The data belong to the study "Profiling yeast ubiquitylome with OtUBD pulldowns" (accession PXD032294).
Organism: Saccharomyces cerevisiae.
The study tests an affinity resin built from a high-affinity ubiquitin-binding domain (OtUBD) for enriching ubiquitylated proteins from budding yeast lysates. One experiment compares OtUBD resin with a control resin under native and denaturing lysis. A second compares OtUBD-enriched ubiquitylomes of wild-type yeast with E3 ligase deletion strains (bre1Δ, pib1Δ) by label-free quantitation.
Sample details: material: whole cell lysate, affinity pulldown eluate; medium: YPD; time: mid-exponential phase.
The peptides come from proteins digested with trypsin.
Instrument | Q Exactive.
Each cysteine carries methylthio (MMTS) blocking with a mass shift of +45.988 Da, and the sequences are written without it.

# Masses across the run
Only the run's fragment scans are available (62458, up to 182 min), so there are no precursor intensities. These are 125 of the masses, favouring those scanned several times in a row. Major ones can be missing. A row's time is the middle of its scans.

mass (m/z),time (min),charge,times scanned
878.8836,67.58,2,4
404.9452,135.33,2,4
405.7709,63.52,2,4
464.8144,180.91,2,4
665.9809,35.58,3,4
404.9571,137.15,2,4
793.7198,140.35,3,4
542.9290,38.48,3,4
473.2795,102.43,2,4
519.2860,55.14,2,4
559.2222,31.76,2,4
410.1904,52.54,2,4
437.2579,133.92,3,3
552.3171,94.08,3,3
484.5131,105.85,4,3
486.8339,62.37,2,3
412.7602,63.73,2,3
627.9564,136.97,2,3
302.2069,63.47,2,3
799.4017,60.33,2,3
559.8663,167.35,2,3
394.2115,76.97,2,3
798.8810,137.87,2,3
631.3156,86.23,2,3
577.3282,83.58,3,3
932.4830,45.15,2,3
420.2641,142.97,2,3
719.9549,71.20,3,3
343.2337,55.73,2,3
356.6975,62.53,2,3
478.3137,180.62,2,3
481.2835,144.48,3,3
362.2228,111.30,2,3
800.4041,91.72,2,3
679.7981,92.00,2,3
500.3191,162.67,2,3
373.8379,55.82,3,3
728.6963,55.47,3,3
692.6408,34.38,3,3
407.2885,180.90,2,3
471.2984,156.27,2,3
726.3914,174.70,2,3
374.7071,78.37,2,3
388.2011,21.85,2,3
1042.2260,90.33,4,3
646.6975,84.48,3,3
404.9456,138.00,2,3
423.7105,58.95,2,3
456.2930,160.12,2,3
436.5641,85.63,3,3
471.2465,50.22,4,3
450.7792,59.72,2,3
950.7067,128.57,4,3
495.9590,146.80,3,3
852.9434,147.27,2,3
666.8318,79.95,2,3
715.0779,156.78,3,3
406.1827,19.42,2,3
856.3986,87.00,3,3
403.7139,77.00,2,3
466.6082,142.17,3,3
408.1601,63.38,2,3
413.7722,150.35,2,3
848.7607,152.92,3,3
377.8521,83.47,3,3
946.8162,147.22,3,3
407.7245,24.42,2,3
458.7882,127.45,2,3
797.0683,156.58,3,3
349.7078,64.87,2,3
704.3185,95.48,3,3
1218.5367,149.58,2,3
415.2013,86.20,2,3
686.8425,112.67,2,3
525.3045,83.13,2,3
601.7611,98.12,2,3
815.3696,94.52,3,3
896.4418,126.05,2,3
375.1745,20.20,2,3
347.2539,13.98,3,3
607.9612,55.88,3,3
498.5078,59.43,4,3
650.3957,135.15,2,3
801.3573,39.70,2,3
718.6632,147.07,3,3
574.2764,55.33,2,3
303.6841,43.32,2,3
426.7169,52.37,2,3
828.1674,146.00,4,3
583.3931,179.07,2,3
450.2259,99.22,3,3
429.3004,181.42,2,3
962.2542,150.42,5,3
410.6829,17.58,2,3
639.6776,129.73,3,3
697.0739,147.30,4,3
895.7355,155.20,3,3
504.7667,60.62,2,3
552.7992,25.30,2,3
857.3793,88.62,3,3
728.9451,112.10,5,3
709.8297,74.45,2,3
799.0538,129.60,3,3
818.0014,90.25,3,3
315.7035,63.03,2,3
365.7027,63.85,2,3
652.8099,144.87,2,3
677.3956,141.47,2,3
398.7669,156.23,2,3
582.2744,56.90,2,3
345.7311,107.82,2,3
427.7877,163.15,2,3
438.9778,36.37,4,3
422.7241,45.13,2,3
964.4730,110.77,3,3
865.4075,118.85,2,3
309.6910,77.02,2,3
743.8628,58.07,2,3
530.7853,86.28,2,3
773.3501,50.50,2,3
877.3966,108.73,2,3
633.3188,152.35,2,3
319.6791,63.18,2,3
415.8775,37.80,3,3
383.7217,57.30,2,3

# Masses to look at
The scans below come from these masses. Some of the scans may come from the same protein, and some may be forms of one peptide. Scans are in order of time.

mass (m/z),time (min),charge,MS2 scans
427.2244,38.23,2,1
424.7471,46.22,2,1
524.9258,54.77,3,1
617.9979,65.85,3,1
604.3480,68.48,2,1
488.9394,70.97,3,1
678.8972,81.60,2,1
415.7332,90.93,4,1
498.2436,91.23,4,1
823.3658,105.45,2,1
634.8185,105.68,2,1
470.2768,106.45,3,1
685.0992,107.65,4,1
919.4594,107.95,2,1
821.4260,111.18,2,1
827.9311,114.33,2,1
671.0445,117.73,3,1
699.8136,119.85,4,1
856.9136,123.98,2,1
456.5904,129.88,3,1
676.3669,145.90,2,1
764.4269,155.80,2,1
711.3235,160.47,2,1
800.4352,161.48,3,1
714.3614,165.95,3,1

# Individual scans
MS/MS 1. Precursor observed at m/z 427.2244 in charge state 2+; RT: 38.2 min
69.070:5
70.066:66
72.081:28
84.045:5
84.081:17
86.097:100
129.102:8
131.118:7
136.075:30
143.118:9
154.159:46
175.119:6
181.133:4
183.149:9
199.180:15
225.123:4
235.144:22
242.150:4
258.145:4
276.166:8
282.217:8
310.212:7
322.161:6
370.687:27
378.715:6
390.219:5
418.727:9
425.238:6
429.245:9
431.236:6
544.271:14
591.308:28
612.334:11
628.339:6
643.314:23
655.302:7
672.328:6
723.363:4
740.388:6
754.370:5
Likeliest peptide: VYSVETR
Confidence: secure
From: NET1-associated nuclear protein 1 (NAN1, Q02931)
Fragment ions: 72.081 = imm(V), 84.045 = imm(E-H2O), 136.075 = imm(Y), 175.119 = y1, 235.144 = a2, 276.166 = y2, 431.236 = b4-H2O, 591.308 = y5, 754.370 = y6

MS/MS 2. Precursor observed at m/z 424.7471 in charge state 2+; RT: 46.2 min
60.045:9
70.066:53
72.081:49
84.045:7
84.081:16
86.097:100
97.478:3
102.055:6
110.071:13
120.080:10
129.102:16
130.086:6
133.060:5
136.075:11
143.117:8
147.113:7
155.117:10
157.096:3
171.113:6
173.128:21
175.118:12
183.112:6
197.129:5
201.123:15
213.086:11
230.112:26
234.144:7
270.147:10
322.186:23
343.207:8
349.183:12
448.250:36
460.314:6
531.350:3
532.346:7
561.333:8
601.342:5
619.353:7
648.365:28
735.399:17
Likeliest peptide: LSSIVSSR
Confidence: secure
From: Mitochondrial distribution and morphology protein 34 (MDM34, P53083)
Fragment ions: 60.045 = imm(S), 72.081 = imm(V), 86.097 = imm(L/I), 173.128 = a2, 175.118 = y1, 183.112 = b2-H2O, 201.123 = b2, 270.147 = b3-H2O, 349.183 = y3, 448.250 = y4, 561.333 = y5, 648.365 = y6, 735.399 = y7

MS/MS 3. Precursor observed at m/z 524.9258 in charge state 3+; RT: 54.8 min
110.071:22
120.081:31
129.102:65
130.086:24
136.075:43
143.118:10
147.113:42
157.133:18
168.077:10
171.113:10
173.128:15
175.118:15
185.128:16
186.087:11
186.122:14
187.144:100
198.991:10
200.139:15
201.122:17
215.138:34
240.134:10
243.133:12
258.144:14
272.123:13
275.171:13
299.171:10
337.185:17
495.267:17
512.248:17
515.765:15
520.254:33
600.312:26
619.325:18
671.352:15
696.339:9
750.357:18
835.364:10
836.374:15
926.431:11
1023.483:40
Likeliest peptide: ISTTFPTESNPHNK
Confidence: probable
From: Postreplication repair E3 ubiquitin-protein ligase RAD18 (RAD18, P10862)
Fragment ions: 110.071 = imm(H), 120.081 = imm(F), 129.102 = y1-H2O, 130.086 = y1-NH3, 147.113 = y1, 173.128 = a2, 201.122 = b2, 495.267 = y4, 512.248 = y9^2+, 696.339 = y6, 926.431 = y8, 1023.483 = y9

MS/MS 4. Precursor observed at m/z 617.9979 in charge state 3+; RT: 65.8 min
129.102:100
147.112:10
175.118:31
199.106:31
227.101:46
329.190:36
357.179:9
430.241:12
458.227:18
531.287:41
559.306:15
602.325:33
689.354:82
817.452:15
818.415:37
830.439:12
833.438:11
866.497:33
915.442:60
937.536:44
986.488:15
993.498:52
Likeliest peptide: TKVTEPPIAPESATTPGR
Confidence: secure
From: UV excision repair protein RAD23 (RAD23, P32628)
Fragment ions: 175.118 = y1, 199.106 = internal-TP, 227.101 = internal-EP, 329.190 = y3, 357.179 = internal-TTPG, 430.241 = y4, 458.227 = y9^2+, 531.287 = y5, 559.306 = b5, 602.325 = y6, 689.354 = y7, 830.439 = b17-H2O^2+, 866.497 = b8, 915.442 = y9, 937.536 = b9, 986.488 = y10

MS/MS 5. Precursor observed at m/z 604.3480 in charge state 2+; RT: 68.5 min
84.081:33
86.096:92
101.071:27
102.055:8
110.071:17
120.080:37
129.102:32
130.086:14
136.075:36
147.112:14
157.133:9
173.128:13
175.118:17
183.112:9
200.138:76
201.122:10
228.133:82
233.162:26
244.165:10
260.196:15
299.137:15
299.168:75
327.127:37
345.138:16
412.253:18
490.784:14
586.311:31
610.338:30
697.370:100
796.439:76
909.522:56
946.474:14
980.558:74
Likeliest peptide: NLALVSHGGAIR
Confidence: secure
From: Broad-specificity phosphatase YOR283W (YOR283W, Q12040)
Fragment ions: 86.096 = imm(L/I), 110.071 = imm(H), 175.118 = y1, 200.138 = a2, 228.133 = b2, 299.168 = b3, 412.253 = b4, 490.784 = y10^2+, 610.338 = y6, 697.370 = y7, 796.439 = y8, 909.522 = y9, 980.558 = y10

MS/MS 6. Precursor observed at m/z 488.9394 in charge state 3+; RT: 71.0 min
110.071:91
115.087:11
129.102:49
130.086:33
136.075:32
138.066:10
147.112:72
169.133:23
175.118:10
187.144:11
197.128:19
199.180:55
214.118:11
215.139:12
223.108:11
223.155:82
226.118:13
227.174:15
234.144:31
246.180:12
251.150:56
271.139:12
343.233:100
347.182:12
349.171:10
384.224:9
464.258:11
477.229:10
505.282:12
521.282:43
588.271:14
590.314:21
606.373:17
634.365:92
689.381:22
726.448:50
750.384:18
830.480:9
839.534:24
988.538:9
Likeliest peptide: LIYSGK(+114.04)VLQDSK
Confidence: probable
From: UV excision repair protein RAD23 (RAD23, P32628)
Fragment ions: 129.102 = y1-H2O, 130.086 = y1-NH3, 136.075 = imm(Y), 147.112 = y1, 199.180 = a2, 227.174 = b2, 234.144 = y2, 349.171 = y3, 477.229 = y4, 590.314 = y5, 689.381 = y6, 988.538 = y8

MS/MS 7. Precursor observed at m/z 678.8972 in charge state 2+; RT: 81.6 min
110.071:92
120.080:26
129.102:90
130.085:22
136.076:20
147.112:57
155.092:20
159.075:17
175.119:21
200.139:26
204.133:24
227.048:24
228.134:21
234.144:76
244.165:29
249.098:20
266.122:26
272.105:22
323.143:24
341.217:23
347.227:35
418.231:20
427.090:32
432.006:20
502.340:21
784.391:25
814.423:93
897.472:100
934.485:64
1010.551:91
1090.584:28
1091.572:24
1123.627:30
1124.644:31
Likeliest peptide: IRQEDAALLLSK
Confidence: probable
From: Exocyst complex component SEC15 (SEC15, P22224)
Fragment ions: 129.102 = y1-H2O, 130.085 = y1-NH3, 147.112 = y1, 234.144 = y2, 347.227 = y3, 784.391 = b7, 897.472 = b8, 1010.551 = b9, 1123.627 = b10

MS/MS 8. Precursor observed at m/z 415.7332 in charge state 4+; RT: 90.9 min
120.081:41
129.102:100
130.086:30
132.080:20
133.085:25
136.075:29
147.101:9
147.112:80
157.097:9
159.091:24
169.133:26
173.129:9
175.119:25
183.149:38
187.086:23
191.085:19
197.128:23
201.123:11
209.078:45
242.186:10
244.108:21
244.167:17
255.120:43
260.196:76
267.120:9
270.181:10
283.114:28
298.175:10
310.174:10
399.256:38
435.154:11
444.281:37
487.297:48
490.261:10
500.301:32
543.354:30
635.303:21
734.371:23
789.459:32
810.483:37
Likeliest peptide: SMTDILPLSSKPSKR
Confidence: probable
From: Postreplication repair E3 ubiquitin-protein ligase RAD18 (RAD18, P10862)
Fragment ions: 175.119 = y1, 191.085 = a2, 435.154 = b4, 487.297 = y4, 500.301 = y9^2+, 789.459 = y7

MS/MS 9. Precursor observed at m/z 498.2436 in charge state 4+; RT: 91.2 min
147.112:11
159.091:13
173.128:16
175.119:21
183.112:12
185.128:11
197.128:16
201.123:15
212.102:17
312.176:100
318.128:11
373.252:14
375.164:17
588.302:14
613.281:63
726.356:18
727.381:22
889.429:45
Likeliest peptide: KLNQGADPNYYIWDHR
Confidence: probable
From: Saccharolysin (PRD1, P25375)
Fragment ions: 159.091 = imm(W), 175.119 = y1, 212.102 = internal-PN, 312.176 = y2, 375.164 = internal-PNY, 613.281 = y4, 726.356 = y5, 727.381 = b7, 889.429 = y6

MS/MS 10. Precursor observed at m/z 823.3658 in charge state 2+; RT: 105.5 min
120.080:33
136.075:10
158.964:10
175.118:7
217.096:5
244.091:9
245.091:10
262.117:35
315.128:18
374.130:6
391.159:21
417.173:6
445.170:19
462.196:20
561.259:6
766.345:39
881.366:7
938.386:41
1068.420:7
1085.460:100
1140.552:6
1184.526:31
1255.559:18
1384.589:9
Likeliest peptide: FNEAVFGDNSFNER
Confidence: secure
From: Mitochondrial distribution and morphology protein 34 (MDM34, P53083)
Fragment ions: 120.080 = imm(F), 175.118 = y1, 244.091 = internal-NE, 245.091 = b2-NH3, 262.117 = b2, 315.128 = internal-NEA, 374.130 = b3-NH3, 391.159 = b3, 445.170 = b4-NH3, 462.196 = b4, 561.259 = b5, 766.345 = y6, 881.366 = y7, 938.386 = y8, 1068.420 = y9-NH3, 1085.460 = y9, 1184.526 = y10, 1255.559 = y11, 1384.589 = y12

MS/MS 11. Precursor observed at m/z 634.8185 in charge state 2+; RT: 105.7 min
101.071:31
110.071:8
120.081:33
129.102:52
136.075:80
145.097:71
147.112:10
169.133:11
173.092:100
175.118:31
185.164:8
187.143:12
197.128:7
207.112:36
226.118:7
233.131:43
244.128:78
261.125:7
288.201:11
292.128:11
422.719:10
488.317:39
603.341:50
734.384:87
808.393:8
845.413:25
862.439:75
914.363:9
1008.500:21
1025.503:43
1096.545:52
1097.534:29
Likeliest peptide: TAAYQMDSLLR
Confidence: secure
From: Exocyst complex component SEC15 (SEC15, P22224)
Fragment ions: 101.071 = imm(Q), 136.075 = imm(Y), 145.097 = a2, 173.092 = b2, 175.118 = y1, 226.118 = b3-H2O, 244.128 = b3, 288.201 = y2, 292.128 = internal-YQ, 422.719 = y7-H2O^2+, 488.317 = y4, 603.341 = y5, 734.384 = y6, 845.413 = y7-NH3, 862.439 = y7, 1025.503 = y8, 1096.545 = y9

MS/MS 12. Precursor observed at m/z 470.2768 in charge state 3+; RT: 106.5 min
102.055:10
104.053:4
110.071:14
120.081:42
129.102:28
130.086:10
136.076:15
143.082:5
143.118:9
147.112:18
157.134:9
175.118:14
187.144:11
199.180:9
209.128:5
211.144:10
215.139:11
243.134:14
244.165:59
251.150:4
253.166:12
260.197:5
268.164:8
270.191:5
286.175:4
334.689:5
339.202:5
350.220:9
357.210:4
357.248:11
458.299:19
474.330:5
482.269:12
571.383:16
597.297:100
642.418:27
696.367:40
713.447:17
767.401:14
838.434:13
Likeliest peptide: LRPDDVAALTLPK
Confidence: secure
From: Uncharacterized membrane protein YGL140C (YGL140C, P53120)
Fragment ions: 129.102 = y1-H2O, 130.086 = y1-NH3, 143.082 = internal-AA, 147.112 = y1, 175.118 = b3-H2O^2+, 187.144 = internal-LT-CO, 211.144 = internal-LP, 215.139 = internal-LT, 244.165 = y2, 253.166 = b2-NH3, 268.164 = internal-ALT-H2O, 270.191 = b2, 286.175 = internal-ALT, 350.220 = b3-NH3, 357.210 = internal-AALT, 357.248 = y3, 458.299 = y4, 482.269 = b4, 571.383 = y5, 597.297 = b5, 642.418 = y6, 696.367 = b6, 713.447 = y7, 767.401 = b7, 838.434 = b8

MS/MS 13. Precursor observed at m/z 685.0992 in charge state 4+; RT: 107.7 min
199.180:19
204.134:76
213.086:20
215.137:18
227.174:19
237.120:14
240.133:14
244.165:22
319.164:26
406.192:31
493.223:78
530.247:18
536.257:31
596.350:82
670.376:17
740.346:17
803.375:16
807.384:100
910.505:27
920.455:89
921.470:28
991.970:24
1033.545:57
Likeliest peptide: KQFEVAHQAEWHNVILSNISSN(+0.98)GK
Confidence: probable
From: NET1-associated nuclear protein 1 (NAN1, Q02931)
Fragment ions: 199.180 = internal-IL-CO, 204.134 = y2, 227.174 = internal-IL, 240.133 = b2-NH3, 319.164 = y3, 406.192 = y4, 493.223 = y5, 803.375 = b13^2+, 807.384 = y8, 920.455 = y9, 1033.545 = y10

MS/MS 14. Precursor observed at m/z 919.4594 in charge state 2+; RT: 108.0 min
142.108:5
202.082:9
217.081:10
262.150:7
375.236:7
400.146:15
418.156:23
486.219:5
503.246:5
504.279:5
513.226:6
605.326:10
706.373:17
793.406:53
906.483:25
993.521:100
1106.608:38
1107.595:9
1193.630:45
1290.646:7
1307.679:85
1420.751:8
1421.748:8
Likeliest peptide: TDNSLNSLSLSTTEISR
Confidence: secure
From: AP-3 complex subunit delta (APL5, Q08951)
Fragment ions: 202.082 = internal-NS, 217.081 = b2, 262.150 = y2, 375.236 = y3, 400.146 = b4-H2O, 418.156 = b4, 504.279 = y4, 513.226 = b5-H2O, 605.326 = y5, 706.373 = y6, 793.406 = y7, 906.483 = y8, 993.521 = y9, 1106.608 = y10, 1193.630 = y11, 1290.646 = y12-NH3, 1307.679 = y12, 1420.751 = y13, 1421.748 = y13 13C

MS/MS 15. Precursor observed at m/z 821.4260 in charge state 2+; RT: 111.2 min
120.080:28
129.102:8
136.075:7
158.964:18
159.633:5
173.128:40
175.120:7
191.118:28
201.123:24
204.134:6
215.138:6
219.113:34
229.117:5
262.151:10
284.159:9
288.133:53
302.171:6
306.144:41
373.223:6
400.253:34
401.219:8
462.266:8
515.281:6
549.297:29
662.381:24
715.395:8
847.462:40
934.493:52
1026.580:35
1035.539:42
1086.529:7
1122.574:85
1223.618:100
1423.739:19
Likeliest peptide: AFSITSTSGQLSSLSR
Confidence: secure
From: Uncharacterized membrane protein YGL140C (YGL140C, P53120)
Fragment ions: 120.080 = imm(F), 173.128 = internal-SI-CO, 175.120 = y1, 191.118 = a2, 201.123 = internal-SI, 215.138 = internal-IT, 219.113 = b2, 262.151 = y2, 284.159 = internal-SIT-H2O, 288.133 = b3-H2O, 302.171 = internal-SIT, 306.144 = b3, 401.219 = b4-H2O, 462.266 = y4, 549.297 = y5, 662.381 = y6, 847.462 = y8, 934.493 = y9, 1035.539 = y10, 1122.574 = y11, 1223.618 = y12, 1423.739 = y14

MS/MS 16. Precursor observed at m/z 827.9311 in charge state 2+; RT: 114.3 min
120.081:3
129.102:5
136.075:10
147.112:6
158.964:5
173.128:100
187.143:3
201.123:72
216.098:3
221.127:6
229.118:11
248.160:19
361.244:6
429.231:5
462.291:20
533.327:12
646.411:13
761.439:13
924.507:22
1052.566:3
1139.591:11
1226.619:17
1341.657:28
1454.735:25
Likeliest peptide: TVLDSSQYDLATITK
Confidence: secure
From: Mitochondrial distribution and morphology protein 34 (MDM34, P53083)
Fragment ions: 129.102 = y1-H2O, 136.075 = imm(Y), 147.112 = y1, 173.128 = a2, 201.123 = b2, 216.098 = internal-SQ, 229.118 = internal-LD, 248.160 = y2, 361.244 = y3, 429.231 = b4, 462.291 = y4, 533.327 = y5, 646.411 = y6, 761.439 = y7, 924.507 = y8, 1052.566 = y9, 1139.591 = y10, 1226.619 = y11, 1341.657 = y12, 1454.735 = y13

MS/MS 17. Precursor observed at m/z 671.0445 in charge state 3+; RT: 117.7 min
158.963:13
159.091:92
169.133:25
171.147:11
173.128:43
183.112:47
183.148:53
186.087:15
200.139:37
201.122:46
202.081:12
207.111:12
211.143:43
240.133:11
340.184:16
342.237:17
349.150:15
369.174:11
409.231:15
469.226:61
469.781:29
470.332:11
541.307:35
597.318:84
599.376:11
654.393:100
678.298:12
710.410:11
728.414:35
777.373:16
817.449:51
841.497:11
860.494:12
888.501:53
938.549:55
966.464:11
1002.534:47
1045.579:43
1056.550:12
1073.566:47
Likeliest peptide: SRPTVIYANAPIEEKPLI
Confidence: secure
From: Protein PUN1 (PUN1, Q06991)
Fragment ions: 173.128 = internal-TV-CO, 183.112 = internal-TV-H2O, 183.148 = internal-PI-CO, 186.087 = internal-AN, 201.122 = internal-TV, 211.143 = internal-PI, 340.184 = internal-PIE, 342.237 = y3, 349.150 = internal-YAN, 409.231 = b7^2+, 469.226 = internal-PIEE, 469.781 = y8^2+, 470.332 = y4, 541.307 = b5, 597.318 = internal-PIEEK, 599.376 = y5, 654.393 = b6, 710.410 = y6-H2O, 728.414 = y6, 817.449 = b7, 841.497 = y7, 860.494 = a8, 888.501 = b8, 938.549 = y8, 1002.534 = b9, 1045.579 = a10, 1056.550 = b10-NH3, 1073.566 = b10

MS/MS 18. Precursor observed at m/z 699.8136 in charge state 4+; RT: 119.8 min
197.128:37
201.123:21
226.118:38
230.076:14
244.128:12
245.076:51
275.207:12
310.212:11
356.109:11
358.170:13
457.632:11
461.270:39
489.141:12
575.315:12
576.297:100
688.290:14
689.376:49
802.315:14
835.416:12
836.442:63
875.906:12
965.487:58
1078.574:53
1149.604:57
Likeliest peptide: DKNTNDNDEDEEDIALEFIN(+0.98)GEKK
Confidence: secure
From: NET1-associated nuclear protein 1 (NAN1, Q02931)
Fragment ions: 226.118 = b2-H2O, 230.076 = internal-ND, 244.128 = b2, 245.076 = internal-DE, 275.207 = y2, 358.170 = b3, 461.270 = y4, 489.141 = internal-DEDE, 575.315 = y10^2+, 576.297 = y5, 688.290 = b6, 689.376 = y6, 836.442 = y7, 875.906 = y15^2+, 965.487 = y8, 1078.574 = y9, 1149.604 = y10

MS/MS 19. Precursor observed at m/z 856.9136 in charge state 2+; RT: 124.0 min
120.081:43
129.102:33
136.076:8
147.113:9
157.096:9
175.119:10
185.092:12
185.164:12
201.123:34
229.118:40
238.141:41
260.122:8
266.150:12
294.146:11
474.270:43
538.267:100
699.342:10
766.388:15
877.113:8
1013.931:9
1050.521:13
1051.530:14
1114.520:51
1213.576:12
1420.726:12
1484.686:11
Likeliest peptide: VESPSVSNFVEPFM(+15.99)K
Confidence: secure
From: Saccharolysin (PRD1, P25375)
Fragment ions: 120.081 = imm(F), 129.102 = y1-H2O, 147.113 = y1, 157.096 = internal-SP-CO, 185.092 = internal-SP, 201.123 = a2, 229.118 = b2, 294.146 = y2, 474.270 = y4-CH4SO, 538.267 = y4, 699.342 = y12^2+, 766.388 = y6, 1050.521 = y9-CH4SO, 1051.530 = y9-CH4SO 13C, 1114.520 = y9, 1213.576 = y10, 1484.686 = y13

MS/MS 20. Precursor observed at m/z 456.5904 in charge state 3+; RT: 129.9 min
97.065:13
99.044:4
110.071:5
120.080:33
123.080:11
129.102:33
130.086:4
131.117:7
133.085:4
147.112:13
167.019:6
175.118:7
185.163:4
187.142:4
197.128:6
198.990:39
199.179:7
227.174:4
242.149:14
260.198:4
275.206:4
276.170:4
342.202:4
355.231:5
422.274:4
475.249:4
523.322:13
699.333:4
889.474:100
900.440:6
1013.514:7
Likeliest peptide: LQILDFDTFKK
Confidence: secure
From: NET1-associated nuclear protein 1 (NAN1, Q02931)
Fragment ions: 120.080 = imm(F), 129.102 = y1-H2O, 130.086 = y1-NH3, 147.112 = y1, 242.149 = b2, 275.206 = y2, 342.202 = internal-ILD, 355.231 = b3, 422.274 = y3, 523.322 = y4, 900.440 = y7

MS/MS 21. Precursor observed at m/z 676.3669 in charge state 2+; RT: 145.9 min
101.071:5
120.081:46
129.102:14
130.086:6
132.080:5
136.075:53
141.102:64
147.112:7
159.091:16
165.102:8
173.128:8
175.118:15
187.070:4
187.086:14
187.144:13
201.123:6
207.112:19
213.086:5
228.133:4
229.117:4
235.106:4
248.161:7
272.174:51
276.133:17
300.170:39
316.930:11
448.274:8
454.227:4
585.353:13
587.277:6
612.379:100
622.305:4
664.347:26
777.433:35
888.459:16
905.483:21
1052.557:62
Likeliest peptide: LWFQLSESLTK
Confidence: secure
From: 26S proteasome regulatory subunit RPN9 (RPN9, Q04062)
Fragment ions: 101.071 = imm(Q), 120.081 = imm(F), 129.102 = y1-H2O, 130.086 = y1-NH3, 147.112 = y1, 159.091 = imm(W), 173.128 = internal-LS-CO, 201.123 = internal-LS, 248.161 = y2, 272.174 = a2, 276.133 = internal-FQ, 300.170 = b2, 448.274 = y4, 664.347 = y6, 777.433 = y7, 888.459 = y8-NH3, 905.483 = y8, 1052.557 = y9

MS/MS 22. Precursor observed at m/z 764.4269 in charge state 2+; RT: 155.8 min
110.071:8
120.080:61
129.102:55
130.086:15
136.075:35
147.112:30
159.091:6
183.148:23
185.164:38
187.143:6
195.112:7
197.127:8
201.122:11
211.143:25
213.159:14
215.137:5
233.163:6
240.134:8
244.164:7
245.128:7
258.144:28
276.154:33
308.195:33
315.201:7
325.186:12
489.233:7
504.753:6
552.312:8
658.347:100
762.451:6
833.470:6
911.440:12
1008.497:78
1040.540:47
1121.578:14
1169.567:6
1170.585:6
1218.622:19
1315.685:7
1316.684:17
Likeliest peptide: VLPPLPFPLYDEK
Confidence: secure
From: Factor interacting with REF2 (FIR1, P40020)
Fragment ions: 120.080 = imm(F), 129.102 = y1-H2O, 130.086 = y1-NH3, 136.075 = imm(Y), 147.112 = y1, 183.148 = internal-LP-CO, 185.164 = a2, 195.112 = internal-PP, 211.143 = internal-LP, 213.159 = b2, 245.128 = internal-PF, 258.144 = y2-H2O, 276.154 = y2, 308.195 = internal-LPP, 489.233 = internal-PLYD, 504.753 = y8^2+, 552.312 = internal-PPLPF, 658.347 = y11^2+, 911.440 = y7, 1008.497 = y8, 1121.578 = y9, 1218.622 = y10, 1315.685 = y11

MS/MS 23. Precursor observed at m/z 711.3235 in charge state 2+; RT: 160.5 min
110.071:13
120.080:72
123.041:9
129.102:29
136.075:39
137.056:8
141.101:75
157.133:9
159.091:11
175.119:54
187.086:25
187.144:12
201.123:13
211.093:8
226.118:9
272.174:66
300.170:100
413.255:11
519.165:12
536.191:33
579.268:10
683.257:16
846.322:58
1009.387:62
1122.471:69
Likeliest peptide: LWLYYFPCDR
Confidence: secure
From: Uncharacterized membrane protein YGL140C (YGL140C, P53120)
Fragment ions: 120.080 = imm(F), 136.075 = imm(Y), 159.091 = imm(W), 175.119 = y1, 272.174 = a2, 300.170 = b2, 413.255 = b3, 519.165 = y4-NH3, 536.191 = y4, 683.257 = y5, 846.322 = y6, 1009.387 = y7, 1122.471 = y8

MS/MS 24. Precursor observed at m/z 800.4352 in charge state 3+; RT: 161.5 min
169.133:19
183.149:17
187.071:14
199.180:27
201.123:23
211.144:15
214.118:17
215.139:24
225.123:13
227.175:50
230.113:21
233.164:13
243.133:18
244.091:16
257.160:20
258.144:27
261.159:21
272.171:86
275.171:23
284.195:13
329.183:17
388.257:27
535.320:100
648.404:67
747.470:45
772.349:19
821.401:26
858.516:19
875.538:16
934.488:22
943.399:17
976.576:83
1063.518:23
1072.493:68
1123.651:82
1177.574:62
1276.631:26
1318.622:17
Likeliest peptide: LKGEYTELENVFTQVIFIQK
Confidence: secure
From: Uncharacterized membrane protein YGL140C (YGL140C, P53120)
Fragment ions: 187.071 = internal-GE, 214.118 = internal-NV, 215.139 = internal-EL-CO, 225.123 = internal-EL-H2O, 230.113 = internal-TQ, 233.164 = internal-IF-CO, 243.133 = internal-EL, 244.091 = internal-EN, 257.160 = y2-H2O, 258.144 = y2-NH3, 261.159 = internal-IF, 275.171 = y2, 329.183 = internal-TQV, 388.257 = y3, 535.320 = y4, 648.404 = y5, 747.470 = y6, 821.401 = b7, 858.516 = y7-NH3, 875.538 = y7, 934.488 = b8, 976.576 = y8, 1063.518 = b9, 1123.651 = y9, 1177.574 = b10, 1276.631 = b11

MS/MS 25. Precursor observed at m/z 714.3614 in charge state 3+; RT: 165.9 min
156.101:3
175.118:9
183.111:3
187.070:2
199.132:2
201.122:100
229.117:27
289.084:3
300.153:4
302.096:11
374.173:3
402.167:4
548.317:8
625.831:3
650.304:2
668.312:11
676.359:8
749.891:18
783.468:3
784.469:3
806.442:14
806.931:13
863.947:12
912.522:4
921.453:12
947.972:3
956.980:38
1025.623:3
Likeliest peptide: DIADDLFTMLNSTRPYIR
Confidence: secure
From: AP-3 complex subunit delta (APL5, Q08951)
Fragment ions: 175.118 = y1, 187.070 = internal-AD, 201.122 = a2, 229.117 = b2, 300.153 = b3, 302.096 = internal-ADD, 548.317 = y4, 625.831 = y10^2+, 676.359 = y11^2+, 749.891 = y12^2+, 863.947 = y14^2+, 921.453 = y15^2+, 947.972 = y16-H2O^2+, 956.980 = y16^2+

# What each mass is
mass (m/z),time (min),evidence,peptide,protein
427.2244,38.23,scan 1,VYSVETR,NAN1
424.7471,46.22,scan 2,LSSIVSSR,MDM34
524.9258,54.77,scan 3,ISTTFPTESNPHNK,RAD18
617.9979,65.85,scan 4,TKVTEPPIAPESATTPGR,RAD23
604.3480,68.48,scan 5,NLALVSHGGAIR,YOR283W
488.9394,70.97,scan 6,LIYSGK(+114.04)VLQDSK,RAD23
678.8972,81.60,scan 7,IRQEDAALLLSK,SEC15
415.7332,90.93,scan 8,SMTDILPLSSKPSKR,RAD18
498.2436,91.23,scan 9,KLNQGADPNYYIWDHR,PRD1
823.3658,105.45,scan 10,FNEAVFGDNSFNER,MDM34
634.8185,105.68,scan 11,TAAYQMDSLLR,SEC15
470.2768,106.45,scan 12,LRPDDVAALTLPK,YGL140C
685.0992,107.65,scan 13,KQFEVAHQAEWHNVILSNISSN(+0.98)GK,NAN1
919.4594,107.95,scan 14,TDNSLNSLSLSTTEISR,APL5
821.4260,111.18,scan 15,AFSITSTSGQLSSLSR,YGL140C
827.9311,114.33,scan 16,TVLDSSQYDLATITK,MDM34
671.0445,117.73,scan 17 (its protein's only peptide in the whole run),SRPTVIYANAPIEEKPLI,PUN1 (rests on one peptide)
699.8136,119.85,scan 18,DKNTNDNDEDEEDIALEFIN(+0.98)GEKK,NAN1
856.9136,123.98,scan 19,VESPSVSNFVEPFM(+15.99)K,PRD1
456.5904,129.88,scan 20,LQILDFDTFKK,NAN1
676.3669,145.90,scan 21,LWFQLSESLTK,RPN9
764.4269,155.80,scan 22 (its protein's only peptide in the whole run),VLPPLPFPLYDEK,FIR1 (rests on one peptide)
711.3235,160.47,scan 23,LWLYYFPCDR,YGL140C
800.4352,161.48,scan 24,LKGEYTELENVFTQVIFIQK,YGL140C
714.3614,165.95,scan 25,DIADDLFTMLNSTRPYIR,APL5

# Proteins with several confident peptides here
- Scans 1, 13, 18 and 20: 4 peptides of NET1-associated nuclear protein 1 (NAN1, Q02931). These scans cover residues 54-60, 183-206, 630-640 and 840-863 of its 896 residues.
- Scans 2, 10 and 16: 3 peptides of Mitochondrial distribution and morphology protein 34 (MDM34, P53083). These scans cover residues 5-18, 238-245 and 316-330 of its 459 residues.
- Scans 3 and 8: 2 peptides of Postreplication repair E3 ubiquitin-protein ligase RAD18 (RAD18, P10862). These scans cover residues 153-167 and 222-235 of its 487 residues.
- Scans 4 and 6: 2 peptides of UV excision repair protein RAD23 (RAD23, P32628). These scans cover residues 44-55 and 80-97 of its 398 residues.
- Scans 7 and 11: 2 peptides of Exocyst complex component SEC15 (SEC15, P22224). These scans cover residues 354-364 and 852-863 of its 910 residues.
- Scans 9 and 19: 2 peptides of Saccharolysin (PRD1, P25375). These scans cover residues 71-85 and 345-360 of its 712 residues.
- Scans 12, 15, 23 and 24: 4 peptides of Uncharacterized membrane protein YGL140C (YGL140C, P53120). These scans cover residues 13-22, 322-334, 859-878 and 1165-1180 of its 1219 residues.
- Scans 14 and 25: 2 peptides of AP-3 complex subunit delta (APL5, Q08951). These scans cover residues 161-178 and 767-783 of its 932 residues.